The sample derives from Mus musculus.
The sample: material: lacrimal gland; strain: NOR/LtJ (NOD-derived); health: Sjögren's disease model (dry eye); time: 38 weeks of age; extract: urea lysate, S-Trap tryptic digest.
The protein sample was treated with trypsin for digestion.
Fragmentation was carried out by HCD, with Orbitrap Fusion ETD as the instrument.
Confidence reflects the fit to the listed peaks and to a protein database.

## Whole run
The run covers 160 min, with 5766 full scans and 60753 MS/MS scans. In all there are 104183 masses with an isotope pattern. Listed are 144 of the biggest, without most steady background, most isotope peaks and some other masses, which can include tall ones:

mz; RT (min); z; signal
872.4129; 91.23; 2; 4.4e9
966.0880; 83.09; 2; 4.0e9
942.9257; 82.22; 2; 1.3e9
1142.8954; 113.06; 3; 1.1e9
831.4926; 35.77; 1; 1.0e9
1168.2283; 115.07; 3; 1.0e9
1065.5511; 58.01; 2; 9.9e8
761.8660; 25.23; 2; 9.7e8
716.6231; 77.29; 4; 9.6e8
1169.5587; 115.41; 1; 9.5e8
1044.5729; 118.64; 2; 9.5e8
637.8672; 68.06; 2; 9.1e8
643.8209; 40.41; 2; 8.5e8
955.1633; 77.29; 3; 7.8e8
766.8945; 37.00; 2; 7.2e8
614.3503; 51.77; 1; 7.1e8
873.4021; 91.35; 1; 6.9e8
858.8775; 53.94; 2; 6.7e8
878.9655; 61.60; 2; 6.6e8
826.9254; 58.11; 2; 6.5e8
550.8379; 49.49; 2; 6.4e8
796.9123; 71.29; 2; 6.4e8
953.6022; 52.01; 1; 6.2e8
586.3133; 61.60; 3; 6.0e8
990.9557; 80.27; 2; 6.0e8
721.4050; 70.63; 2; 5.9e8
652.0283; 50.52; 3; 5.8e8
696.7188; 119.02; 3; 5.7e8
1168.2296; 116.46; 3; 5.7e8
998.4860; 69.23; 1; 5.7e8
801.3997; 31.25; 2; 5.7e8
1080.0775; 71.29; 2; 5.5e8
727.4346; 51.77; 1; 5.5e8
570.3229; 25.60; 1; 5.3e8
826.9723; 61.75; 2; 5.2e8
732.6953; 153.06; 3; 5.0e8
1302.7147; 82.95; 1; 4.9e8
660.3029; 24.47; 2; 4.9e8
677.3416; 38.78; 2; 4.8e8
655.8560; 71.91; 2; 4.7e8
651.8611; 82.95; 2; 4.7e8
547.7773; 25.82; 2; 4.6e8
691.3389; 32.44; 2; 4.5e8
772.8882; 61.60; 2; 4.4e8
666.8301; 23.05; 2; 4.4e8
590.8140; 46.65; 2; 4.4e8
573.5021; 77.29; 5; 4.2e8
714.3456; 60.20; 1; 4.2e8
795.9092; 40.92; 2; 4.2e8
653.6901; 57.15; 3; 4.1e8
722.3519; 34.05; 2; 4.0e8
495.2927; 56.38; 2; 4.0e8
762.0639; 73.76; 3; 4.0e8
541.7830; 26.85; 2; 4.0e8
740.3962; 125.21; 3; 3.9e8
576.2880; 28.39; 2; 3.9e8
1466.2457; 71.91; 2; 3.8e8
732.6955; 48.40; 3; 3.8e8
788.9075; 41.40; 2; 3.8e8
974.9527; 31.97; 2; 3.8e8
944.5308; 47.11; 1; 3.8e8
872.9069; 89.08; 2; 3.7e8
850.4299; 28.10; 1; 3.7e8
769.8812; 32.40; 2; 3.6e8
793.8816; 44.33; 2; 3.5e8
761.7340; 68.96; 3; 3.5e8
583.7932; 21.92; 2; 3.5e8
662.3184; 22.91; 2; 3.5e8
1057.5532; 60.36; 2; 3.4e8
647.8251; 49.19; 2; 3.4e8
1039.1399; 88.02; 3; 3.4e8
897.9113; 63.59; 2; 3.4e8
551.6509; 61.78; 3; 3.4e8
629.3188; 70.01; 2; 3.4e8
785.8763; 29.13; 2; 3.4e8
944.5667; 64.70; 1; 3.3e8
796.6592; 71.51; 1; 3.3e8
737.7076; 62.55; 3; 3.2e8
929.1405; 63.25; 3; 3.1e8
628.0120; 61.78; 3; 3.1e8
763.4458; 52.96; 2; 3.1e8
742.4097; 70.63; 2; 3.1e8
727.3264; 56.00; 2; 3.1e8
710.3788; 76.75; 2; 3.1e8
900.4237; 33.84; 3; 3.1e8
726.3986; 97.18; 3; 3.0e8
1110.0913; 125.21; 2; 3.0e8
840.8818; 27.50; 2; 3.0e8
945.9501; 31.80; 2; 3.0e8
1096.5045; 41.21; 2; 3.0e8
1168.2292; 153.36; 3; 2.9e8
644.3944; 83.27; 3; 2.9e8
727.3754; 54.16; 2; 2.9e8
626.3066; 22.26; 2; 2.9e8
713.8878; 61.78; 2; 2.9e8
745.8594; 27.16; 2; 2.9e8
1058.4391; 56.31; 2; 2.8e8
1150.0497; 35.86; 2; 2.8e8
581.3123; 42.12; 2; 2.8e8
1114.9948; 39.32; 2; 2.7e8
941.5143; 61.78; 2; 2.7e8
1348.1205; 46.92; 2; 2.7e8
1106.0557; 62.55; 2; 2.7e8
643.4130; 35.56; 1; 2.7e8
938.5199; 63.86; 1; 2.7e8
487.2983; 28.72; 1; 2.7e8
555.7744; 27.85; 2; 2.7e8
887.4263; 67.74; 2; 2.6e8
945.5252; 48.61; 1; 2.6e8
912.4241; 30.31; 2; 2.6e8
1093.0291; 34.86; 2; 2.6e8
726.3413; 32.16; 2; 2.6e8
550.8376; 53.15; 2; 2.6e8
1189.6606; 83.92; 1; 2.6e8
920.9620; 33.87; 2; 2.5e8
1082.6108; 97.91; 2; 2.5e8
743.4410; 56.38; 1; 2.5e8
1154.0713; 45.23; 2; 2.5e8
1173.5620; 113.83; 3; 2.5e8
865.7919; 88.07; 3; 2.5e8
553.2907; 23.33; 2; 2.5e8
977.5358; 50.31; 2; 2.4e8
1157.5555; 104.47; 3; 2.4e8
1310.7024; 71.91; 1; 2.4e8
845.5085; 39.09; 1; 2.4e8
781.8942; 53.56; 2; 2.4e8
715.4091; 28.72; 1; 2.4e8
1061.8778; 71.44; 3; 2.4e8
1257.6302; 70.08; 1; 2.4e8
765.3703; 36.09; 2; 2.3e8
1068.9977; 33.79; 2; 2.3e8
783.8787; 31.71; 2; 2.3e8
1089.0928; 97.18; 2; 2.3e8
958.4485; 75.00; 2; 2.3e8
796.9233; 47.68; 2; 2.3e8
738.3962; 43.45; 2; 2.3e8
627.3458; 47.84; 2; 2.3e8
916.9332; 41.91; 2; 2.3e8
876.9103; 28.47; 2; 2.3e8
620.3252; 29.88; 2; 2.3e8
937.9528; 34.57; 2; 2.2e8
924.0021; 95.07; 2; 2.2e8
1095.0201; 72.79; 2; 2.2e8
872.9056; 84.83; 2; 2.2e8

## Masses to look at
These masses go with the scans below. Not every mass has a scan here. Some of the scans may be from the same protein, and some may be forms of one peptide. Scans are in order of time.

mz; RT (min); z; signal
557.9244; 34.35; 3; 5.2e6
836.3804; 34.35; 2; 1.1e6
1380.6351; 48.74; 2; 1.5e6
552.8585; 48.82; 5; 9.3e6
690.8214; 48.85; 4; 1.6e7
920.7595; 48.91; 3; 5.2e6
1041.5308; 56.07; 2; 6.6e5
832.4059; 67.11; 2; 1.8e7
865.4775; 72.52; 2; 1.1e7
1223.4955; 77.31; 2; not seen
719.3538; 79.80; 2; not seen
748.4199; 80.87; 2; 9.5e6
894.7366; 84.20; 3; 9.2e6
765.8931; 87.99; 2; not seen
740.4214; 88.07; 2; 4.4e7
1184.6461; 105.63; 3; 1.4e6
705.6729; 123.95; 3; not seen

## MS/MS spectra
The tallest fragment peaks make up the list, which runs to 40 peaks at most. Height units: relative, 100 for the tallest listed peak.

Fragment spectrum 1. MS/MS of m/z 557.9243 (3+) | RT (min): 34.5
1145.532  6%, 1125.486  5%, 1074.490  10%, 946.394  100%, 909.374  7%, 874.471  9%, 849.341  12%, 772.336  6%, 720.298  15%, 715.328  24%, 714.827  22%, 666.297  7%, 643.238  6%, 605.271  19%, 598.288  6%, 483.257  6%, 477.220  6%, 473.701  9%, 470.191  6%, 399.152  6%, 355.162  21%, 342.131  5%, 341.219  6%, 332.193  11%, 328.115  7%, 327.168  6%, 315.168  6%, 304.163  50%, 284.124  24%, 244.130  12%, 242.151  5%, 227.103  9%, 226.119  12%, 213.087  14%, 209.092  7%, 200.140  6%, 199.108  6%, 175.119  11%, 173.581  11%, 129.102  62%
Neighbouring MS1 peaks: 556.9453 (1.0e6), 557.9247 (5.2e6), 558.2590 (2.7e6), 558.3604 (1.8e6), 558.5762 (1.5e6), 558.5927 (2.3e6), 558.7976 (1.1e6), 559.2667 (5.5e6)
Explained peaks: 946.394 -> y7 | 304.163 -> y2 | 284.124 -> PDA internal | 715.328 -> y12 2+ iso1 | 714.827 -> y12 2+ | 355.162 -> PDAA internal | 605.271 -> y4 | 720.298 -> y5 | 213.087 -> DP internal | 226.119 -> b2-H2O | 244.130 -> b2 | 849.341 -> y6 | 175.119 -> y1 | 1074.490 -> y8 | 473.701 -> y7 2+ | 227.103 -> b2-NH3 | 328.115 -> DPD internal | 666.297 -> y11 2+ | 399.152 -> DPDA internal | 598.288 -> b6 | 643.238 -> PEDWD internal | 1145.532 -> y9 | 483.257 -> PDAAK internal | 772.336 -> y13 2+ | 200.140 -> AK internal | 342.131 -> PED internal
Best candidate: KDPDAAKPEDWDER
How sure: firm, 99%

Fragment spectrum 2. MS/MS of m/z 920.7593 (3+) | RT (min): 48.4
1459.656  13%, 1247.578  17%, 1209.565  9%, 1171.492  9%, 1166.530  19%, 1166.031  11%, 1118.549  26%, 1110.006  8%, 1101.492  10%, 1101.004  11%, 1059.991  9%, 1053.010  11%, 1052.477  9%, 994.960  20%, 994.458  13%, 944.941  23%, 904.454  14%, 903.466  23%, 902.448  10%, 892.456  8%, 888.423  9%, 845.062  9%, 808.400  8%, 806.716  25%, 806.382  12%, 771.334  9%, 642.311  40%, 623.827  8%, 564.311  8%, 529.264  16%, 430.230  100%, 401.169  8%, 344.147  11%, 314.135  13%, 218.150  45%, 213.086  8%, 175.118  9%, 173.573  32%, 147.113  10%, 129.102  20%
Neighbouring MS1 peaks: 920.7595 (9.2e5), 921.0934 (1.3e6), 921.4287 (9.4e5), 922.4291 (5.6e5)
Explained peaks: 430.230 -> y4 | 218.150 -> y2 | 642.311 -> y6 | 1118.549 -> y10 | 806.716 -> y21 3+ iso1 | 944.941 -> y16 2+ | 129.102 -> y1-H2O | 1166.530 -> b20 2+ iso1 | 529.264 -> PTDSK internal | 314.135 -> DPT internal | 806.382 -> y21 3+ | 1101.004 -> y19-H2O 2+ | 344.147 -> b3 | 1166.031 -> b20 2+ | 1101.492 -> y19-NH3 2+ | 147.113 -> y1 | 1059.991 -> b18 2+ | 771.334 -> PEDWDK internal | 623.827 -> y11 2+ | 213.086 -> DP internal | 1110.006 -> y19 2+ | 892.456 -> y8 | 401.169 -> PTDS internal
Best candidate: IDDPTDSKPEDWDKPEHIPDPDAK
How sure: good, 90%

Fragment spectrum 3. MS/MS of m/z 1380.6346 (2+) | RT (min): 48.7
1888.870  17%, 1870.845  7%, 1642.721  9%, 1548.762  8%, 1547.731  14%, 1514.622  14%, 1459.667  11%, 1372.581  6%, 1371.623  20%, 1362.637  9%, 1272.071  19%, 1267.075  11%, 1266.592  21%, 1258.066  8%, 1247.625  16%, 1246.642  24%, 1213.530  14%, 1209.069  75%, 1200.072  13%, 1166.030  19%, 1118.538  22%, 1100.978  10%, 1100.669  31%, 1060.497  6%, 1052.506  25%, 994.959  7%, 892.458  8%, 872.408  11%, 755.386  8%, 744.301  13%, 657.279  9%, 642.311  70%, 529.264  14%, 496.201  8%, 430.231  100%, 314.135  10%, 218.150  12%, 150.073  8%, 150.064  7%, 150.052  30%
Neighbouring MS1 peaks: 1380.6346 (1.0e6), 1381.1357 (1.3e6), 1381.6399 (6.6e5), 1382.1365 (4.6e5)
Same neutral mass as scan 2, in a different charge state and at about the same time. Shared peaks include that scan's b20 2+, y2, y4, y6, y8 and y10.
Explained peaks: 430.231 -> y4 | 1209.069 -> y21 2+ | 642.311 -> y6 | 1052.506 -> y18 2+ | 1246.642 -> y11 | 1118.538 -> y10 | 1266.592 -> y22 2+ | 1371.623 -> precursor-H2O 2+ | 1272.071 -> b22 2+ | 1166.030 -> b20 2+ | 1888.870 -> y16 | 1547.731 -> y13 | 529.264 -> PTDSK internal | 1213.530 -> b11 | 1514.622 -> b13 | 1200.072 -> y21-H2O 2+ | 744.301 -> b7 | 218.150 -> y2 | 872.408 -> b8 | 314.135 -> DPT internal | 1642.721 -> b14 | 657.279 -> b6 | 1258.066 -> y22-NH3 2+ | 892.458 -> y8 | 755.386 -> y7 | 1870.845 -> y16-H2O
Best candidate: IDDPTDSKPEDWDKPEHIPDPDAK
How sure: firm, 99%

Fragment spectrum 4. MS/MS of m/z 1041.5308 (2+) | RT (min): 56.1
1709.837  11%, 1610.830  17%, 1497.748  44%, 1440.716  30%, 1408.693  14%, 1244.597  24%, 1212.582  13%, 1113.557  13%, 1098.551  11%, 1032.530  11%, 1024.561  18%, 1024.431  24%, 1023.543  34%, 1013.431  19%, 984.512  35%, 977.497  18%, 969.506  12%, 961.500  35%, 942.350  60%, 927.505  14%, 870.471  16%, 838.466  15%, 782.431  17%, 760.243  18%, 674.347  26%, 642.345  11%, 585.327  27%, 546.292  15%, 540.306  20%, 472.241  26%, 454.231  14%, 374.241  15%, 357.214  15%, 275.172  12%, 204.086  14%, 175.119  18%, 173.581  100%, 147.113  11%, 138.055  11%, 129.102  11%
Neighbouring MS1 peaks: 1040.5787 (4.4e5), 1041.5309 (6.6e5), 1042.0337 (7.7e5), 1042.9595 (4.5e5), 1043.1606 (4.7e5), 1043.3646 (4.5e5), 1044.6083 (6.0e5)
Explained peaks: 1497.748 -> y16 | 984.512 -> y11 | 1440.716 -> y15 | 585.327 -> b5 | 472.241 -> b4 | 674.347 -> y7 | 1244.597 -> y13 | 977.497 -> y20 2+ | 1610.830 -> y17 | 870.471 -> y9 | 357.214 -> b3 | 546.292 -> y5 | 374.241 -> y3 | 838.466 -> b8 | 454.231 -> b4-H2O | 1212.582 -> b12 | 1113.557 -> y12 | 969.506 -> b9 | 275.172 -> y2 | 147.113 -> y1 | 129.102 -> y1-H2O | 642.345 -> b6 | 1032.530 -> precursor-H2O 2+ | 1098.551 -> b10
Best candidate: KDIDLGPVMEGGPVGAGDVQK
How sure: firm, 99%

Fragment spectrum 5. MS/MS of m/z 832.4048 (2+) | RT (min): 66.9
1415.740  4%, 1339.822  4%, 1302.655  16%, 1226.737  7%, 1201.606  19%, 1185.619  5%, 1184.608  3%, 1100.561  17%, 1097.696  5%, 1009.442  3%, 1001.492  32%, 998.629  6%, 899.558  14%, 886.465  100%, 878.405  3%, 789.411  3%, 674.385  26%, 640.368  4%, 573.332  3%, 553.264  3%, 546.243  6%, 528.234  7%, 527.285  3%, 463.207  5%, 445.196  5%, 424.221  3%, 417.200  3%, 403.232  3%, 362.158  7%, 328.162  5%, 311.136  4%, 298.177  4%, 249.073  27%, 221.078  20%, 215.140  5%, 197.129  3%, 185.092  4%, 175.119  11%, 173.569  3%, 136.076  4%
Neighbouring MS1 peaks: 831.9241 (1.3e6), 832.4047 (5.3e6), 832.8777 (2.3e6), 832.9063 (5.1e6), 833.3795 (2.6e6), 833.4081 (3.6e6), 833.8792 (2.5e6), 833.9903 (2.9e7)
Explained peaks: 886.465 -> y8 | 1001.492 -> y9 | 249.073 -> b2 | 674.385 -> y6 | 221.078 -> a2 | 1201.606 -> y11 | 1100.561 -> y10 | 1302.655 -> y12 | 175.119 -> y1 | 362.158 -> b3 | 546.243 -> b5-H2O | 445.196 -> b4-H2O | 215.140 -> LT internal | 463.207 -> b4 | 1415.740 -> y13 | 789.411 -> y7 | 403.232 -> y3 | 417.200 -> TTVD internal | 573.332 -> y5 | 197.129 -> LT-H2O internal
Best candidate: C[+45.9877]VLTTVDPDTGIIDR
How sure: firm, 99%

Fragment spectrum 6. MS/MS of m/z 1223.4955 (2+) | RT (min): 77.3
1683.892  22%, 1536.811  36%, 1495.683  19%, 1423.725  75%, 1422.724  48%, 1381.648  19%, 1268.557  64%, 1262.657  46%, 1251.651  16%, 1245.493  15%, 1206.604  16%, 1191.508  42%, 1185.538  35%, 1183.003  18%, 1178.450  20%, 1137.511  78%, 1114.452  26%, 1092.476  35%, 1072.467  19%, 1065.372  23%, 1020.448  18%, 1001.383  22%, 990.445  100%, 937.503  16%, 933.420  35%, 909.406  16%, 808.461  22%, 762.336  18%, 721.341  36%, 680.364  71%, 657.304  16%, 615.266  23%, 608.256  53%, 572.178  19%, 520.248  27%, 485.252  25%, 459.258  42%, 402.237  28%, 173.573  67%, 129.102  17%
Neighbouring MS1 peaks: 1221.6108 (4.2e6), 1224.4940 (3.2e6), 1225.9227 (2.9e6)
Explained peaks: 990.445 -> y10 | 1137.511 -> y11 | 1268.557 -> y12 | 608.256 -> y6 | 459.258 -> y5 | 1191.508 -> precursor-CH4SO 2+ | 721.341 -> y7 | 1092.476 -> y20 2+ | 933.420 -> y9 | 402.237 -> y4 | 1114.452 -> b10-CH4SO | 1065.372 -> b9 | 1178.450 -> b10 | 1495.683 -> y14 | 572.178 -> b5 | 1381.648 -> y13 | 129.102 -> y1-H2O | 1245.493 -> b11-CH4SO
Best candidate: DM[+15.9949]HGDSEYNIMFGPDIC[+45.9877]GPGTK
How sure: firm, 99%
Probably co-isolated: GVDDLDFFIGDEAIEKPTYATK/2 at m/z 1222.60, with 615.266 -> b6 | 680.364 -> y6 | 762.336 -> b7 | 808.461 -> y7 | 909.406 -> b8 | 937.503 -> y8 | 1422.724 -> y13

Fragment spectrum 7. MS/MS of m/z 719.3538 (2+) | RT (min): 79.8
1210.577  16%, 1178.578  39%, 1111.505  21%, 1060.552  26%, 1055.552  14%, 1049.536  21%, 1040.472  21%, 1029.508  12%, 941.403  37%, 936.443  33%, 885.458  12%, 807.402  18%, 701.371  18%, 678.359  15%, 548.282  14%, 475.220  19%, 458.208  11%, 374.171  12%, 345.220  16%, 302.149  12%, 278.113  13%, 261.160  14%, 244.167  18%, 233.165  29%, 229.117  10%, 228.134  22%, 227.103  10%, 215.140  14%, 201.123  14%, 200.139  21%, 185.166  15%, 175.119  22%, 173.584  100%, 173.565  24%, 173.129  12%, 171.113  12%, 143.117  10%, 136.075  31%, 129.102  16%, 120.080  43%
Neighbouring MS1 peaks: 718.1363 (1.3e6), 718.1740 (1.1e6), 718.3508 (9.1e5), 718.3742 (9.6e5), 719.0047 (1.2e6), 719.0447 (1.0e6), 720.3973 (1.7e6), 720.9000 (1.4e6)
Explained peaks: 120.080 -> F immonium | 941.403 -> y9 | 175.119 -> y1 | 228.134 -> b2 | 200.139 -> a2 | 1111.505 -> y11 | 1040.472 -> y10 | 345.220 -> y3 | 1210.577 -> y12
Best candidate: NIVAVGAGFC[+45.9877]DGLR
How sure: good, 90%

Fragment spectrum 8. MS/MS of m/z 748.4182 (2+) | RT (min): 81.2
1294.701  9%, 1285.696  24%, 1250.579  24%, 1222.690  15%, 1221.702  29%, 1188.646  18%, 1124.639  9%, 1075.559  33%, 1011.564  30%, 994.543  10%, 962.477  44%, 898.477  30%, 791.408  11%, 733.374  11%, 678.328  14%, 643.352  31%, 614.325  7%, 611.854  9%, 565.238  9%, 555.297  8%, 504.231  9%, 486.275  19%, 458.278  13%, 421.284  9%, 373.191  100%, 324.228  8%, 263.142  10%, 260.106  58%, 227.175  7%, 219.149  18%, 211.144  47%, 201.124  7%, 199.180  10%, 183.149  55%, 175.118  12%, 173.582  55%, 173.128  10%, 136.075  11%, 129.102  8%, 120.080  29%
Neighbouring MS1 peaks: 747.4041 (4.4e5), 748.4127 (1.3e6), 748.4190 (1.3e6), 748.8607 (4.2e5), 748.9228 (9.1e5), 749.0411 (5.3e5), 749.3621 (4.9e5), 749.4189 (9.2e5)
Explained peaks: 183.149 -> a2 | 211.144 -> b2 | 962.477 -> y8 | 1075.559 -> y9 | 643.352 -> y11 2+ | 898.477 -> y8-CH4SO | 1011.564 -> y9-CH4SO | 1221.702 -> y11-CH4SO | 1285.696 -> y11 | 1188.646 -> y10 | 678.328 -> y5 | 175.118 -> y1 | 791.408 -> y6 | 565.238 -> y4 | 421.284 -> b4 | 1124.639 -> y10-CH4SO | 324.228 -> LPL internal | 614.325 -> y5-CH4SO
Best candidate: PLPLLGNLLQM[+15.9949]DR
How sure: firm, 99%

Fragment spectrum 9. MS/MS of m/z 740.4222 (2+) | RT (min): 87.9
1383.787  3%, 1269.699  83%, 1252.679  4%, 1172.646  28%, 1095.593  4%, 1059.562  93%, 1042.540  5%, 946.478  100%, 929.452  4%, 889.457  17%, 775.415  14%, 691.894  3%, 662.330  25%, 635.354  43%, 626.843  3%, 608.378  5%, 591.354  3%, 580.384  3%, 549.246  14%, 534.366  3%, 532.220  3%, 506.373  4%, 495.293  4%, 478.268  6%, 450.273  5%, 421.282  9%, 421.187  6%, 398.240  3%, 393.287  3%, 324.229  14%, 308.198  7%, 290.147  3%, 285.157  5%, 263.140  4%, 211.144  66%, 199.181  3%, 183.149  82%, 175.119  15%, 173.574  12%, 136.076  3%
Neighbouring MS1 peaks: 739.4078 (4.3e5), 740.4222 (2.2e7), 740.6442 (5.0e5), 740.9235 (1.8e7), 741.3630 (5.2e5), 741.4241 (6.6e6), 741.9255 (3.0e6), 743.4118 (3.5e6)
Against scan 8, the neutral mass is about 15.99 Da lighter. Recurring here: that scan's b2, b4 and y1. Moved by the same mass: that scan's y4 to 549.246, y5 to 662.330, y6 to 775.415, y8 to 946.478, y9 to 1059.562.
Explained peaks: 946.478 -> y8 | 1059.562 -> y9 | 1269.699 -> y11 | 183.149 -> a2 | 211.144 -> b2 | 635.354 -> y11 2+ | 1172.646 -> y10 | 662.330 -> y5 | 889.457 -> y7 | 175.119 -> y1 | 549.246 -> y4 | 324.229 -> LPL internal | 775.415 -> y6 | 421.282 -> b4 | 308.198 -> b3 | 421.187 -> y3 | 608.378 -> PLLGNL internal | 285.157 -> LGN internal | 1042.540 -> y9-NH3 | 1252.679 -> y11-NH3 | 506.373 -> a5 | 929.452 -> y8-NH3 | 495.293 -> PLLGN internal | 398.240 -> LLGN internal | 534.366 -> b5 | 532.220 -> y4-NH3 | 626.843 -> y11-NH3 2+ | 691.894 -> y12 2+ | 393.287 -> a4 | 290.147 -> y2
Best candidate: PLPLLGNLLQMDR
How sure: firm, 99%

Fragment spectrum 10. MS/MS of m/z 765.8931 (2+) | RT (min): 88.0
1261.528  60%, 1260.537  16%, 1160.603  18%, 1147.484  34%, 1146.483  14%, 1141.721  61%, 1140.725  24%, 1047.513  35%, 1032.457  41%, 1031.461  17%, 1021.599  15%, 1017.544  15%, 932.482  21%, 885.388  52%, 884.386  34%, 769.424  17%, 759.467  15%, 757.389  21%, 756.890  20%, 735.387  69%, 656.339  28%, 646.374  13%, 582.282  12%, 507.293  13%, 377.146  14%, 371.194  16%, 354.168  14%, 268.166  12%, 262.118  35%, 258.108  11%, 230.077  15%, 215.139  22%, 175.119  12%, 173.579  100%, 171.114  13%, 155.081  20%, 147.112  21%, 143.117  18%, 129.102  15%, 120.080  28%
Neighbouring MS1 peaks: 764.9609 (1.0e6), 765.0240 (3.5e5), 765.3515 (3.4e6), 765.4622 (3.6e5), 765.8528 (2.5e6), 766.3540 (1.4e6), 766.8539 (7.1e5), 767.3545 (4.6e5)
Explained peaks: 1047.513 -> y9 | 656.339 -> y6 | 757.389 -> precursor-NH3 2+ | 147.112 -> y1 | 932.482 -> b8 | 756.890 -> precursor-H2O 2+ | 1160.603 -> y10 | 769.424 -> y7 | 371.194 -> b3 | 129.102 -> y1-H2O | 354.168 -> b3-NH3 | 582.282 -> b5-NH3 | 258.108 -> b2
Best candidate: QELLDYIGHSVEK
How sure: fair, 80%
Other contenders: QEILDYIGHSVEK [speculative, 20%]
I/L variants: identical fragment masses.

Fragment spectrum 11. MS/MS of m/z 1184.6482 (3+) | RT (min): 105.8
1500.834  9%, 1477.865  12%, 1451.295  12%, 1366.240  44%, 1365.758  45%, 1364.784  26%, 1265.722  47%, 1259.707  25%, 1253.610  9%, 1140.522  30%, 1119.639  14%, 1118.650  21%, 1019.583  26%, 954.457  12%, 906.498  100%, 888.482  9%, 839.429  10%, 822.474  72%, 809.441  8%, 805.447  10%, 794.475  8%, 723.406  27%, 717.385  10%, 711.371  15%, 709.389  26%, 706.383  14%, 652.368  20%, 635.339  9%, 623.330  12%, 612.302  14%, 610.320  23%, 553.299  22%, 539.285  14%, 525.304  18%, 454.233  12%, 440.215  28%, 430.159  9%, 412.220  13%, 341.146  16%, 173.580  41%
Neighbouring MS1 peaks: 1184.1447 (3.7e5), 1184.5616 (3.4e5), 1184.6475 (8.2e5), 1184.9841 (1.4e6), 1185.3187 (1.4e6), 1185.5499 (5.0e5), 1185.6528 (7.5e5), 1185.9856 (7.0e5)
Explained peaks: 906.498 -> y7 | 822.474 -> b8 | 1265.722 -> y10 | 440.215 -> PENV internal | 723.406 -> b7 | 1019.583 -> y8 | 1364.784 -> y11 | 610.320 -> PENVVA internal | 553.299 -> b5 | 1118.650 -> y9 | 652.368 -> b6 | 525.304 -> a5 | 341.146 -> PEN internal | 612.302 -> PNLSEA internal | 706.383 -> b7-NH3 | 539.285 -> PENVV internal | 412.220 -> PNLS internal | 454.233 -> b4 | 623.330 -> PHQFI internal | 1477.865 -> y12 | 805.447 -> b8-NH3 | 635.339 -> b6-NH3 | 430.159 -> QDAD internal | 794.475 -> a8 | 809.441 -> y6
Best candidate: LPENVVAVPNLSEAVQDADLLVFVIPHQFIHK
How sure: good, 90%

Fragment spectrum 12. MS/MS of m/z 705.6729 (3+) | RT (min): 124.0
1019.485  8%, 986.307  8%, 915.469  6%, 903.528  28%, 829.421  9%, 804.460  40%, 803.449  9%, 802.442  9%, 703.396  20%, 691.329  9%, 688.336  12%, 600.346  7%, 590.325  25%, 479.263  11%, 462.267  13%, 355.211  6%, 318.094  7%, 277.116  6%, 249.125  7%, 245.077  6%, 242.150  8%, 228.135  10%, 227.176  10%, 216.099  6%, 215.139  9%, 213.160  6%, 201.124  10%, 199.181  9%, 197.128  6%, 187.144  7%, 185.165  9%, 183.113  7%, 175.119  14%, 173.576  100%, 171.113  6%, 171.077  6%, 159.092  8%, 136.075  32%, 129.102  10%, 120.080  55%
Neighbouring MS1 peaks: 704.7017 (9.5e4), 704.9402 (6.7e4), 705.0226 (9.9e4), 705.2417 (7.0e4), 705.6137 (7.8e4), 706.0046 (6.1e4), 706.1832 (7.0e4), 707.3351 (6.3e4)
Explained peaks: 804.460 -> y7 | 903.528 -> y8 | 590.325 -> y5 | 175.119 -> y1 | 462.267 -> y4 | 986.307 -> b9 | 318.094 -> b3-H2O
Best candidate: VSC[+45.9877]LDTC[+45.9877]GDLLVTLQSLSR
How sure: good, 90%

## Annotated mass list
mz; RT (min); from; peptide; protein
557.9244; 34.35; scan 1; KDPDAAKPEDWDER; Calr
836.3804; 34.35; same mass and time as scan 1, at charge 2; KDPDAAKPEDWDER; Calr
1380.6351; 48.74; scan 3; IDDPTDSKPEDWDKPEHIPDPDAK; Calr
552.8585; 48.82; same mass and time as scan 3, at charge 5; IDDPTDSKPEDWDKPEHIPDPDAK; Calr
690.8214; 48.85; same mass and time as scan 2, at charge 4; IDDPTDSKPEDWDKPEHIPDPDAK; Calr
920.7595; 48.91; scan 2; IDDPTDSKPEDWDKPEHIPDPDAK; Calr
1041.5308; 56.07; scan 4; KDIDLGPVMEGGPVGAGDVQK; Mia3
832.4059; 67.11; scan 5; C[+45.9877]VLTTVDPDTGIIDR; Mtarc2
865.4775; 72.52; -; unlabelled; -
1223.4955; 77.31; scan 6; DM[+15.9949]HGDSEYNIMFGPDIC[+45.9877]GPGTK; Calr
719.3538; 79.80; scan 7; NIVAVGAGFC[+45.9877]DGLR; Gpd1l
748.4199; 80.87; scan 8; PLPLLGNLLQM[+15.9949]DR; Cyp2b10 (or a close relative)
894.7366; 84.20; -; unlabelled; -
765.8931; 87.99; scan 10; QELLDYIGHSVEK (I or L uncertain); Cyp2b10
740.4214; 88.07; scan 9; PLPLLGNLLQMDR; Cyp2b10 (or a close relative)
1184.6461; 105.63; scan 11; LPENVVAVPNLSEAVQDADLLVFVIPHQFIHK; Gpd1l
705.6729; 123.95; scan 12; VSC[+45.9877]LDTC[+45.9877]GDLLVTLQSLSR; Nomo1

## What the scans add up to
- Scans 1, 2, 3 and 6: 3 peptides of Calreticulin (Calr, P14211). These scans cover residues 121-142, 209-222 and 225-248 of its 416 residues.
- Scans 7 and 11: 2 peptides of Glycerol-3-phosphate dehydrogenase 1-like protein (Gpd1l, Q3ULJ0). These scans cover residues 71-102 and 207-220 of its 351 residues.
- Scans 8, 9 and 10: 2 peptides of Cytochrome P450 (Cyp2b10, G3X8Q9). These scans cover residues 36-48 and 239-251 of its 500 residues. 1 of the peptides could also come from a close relative.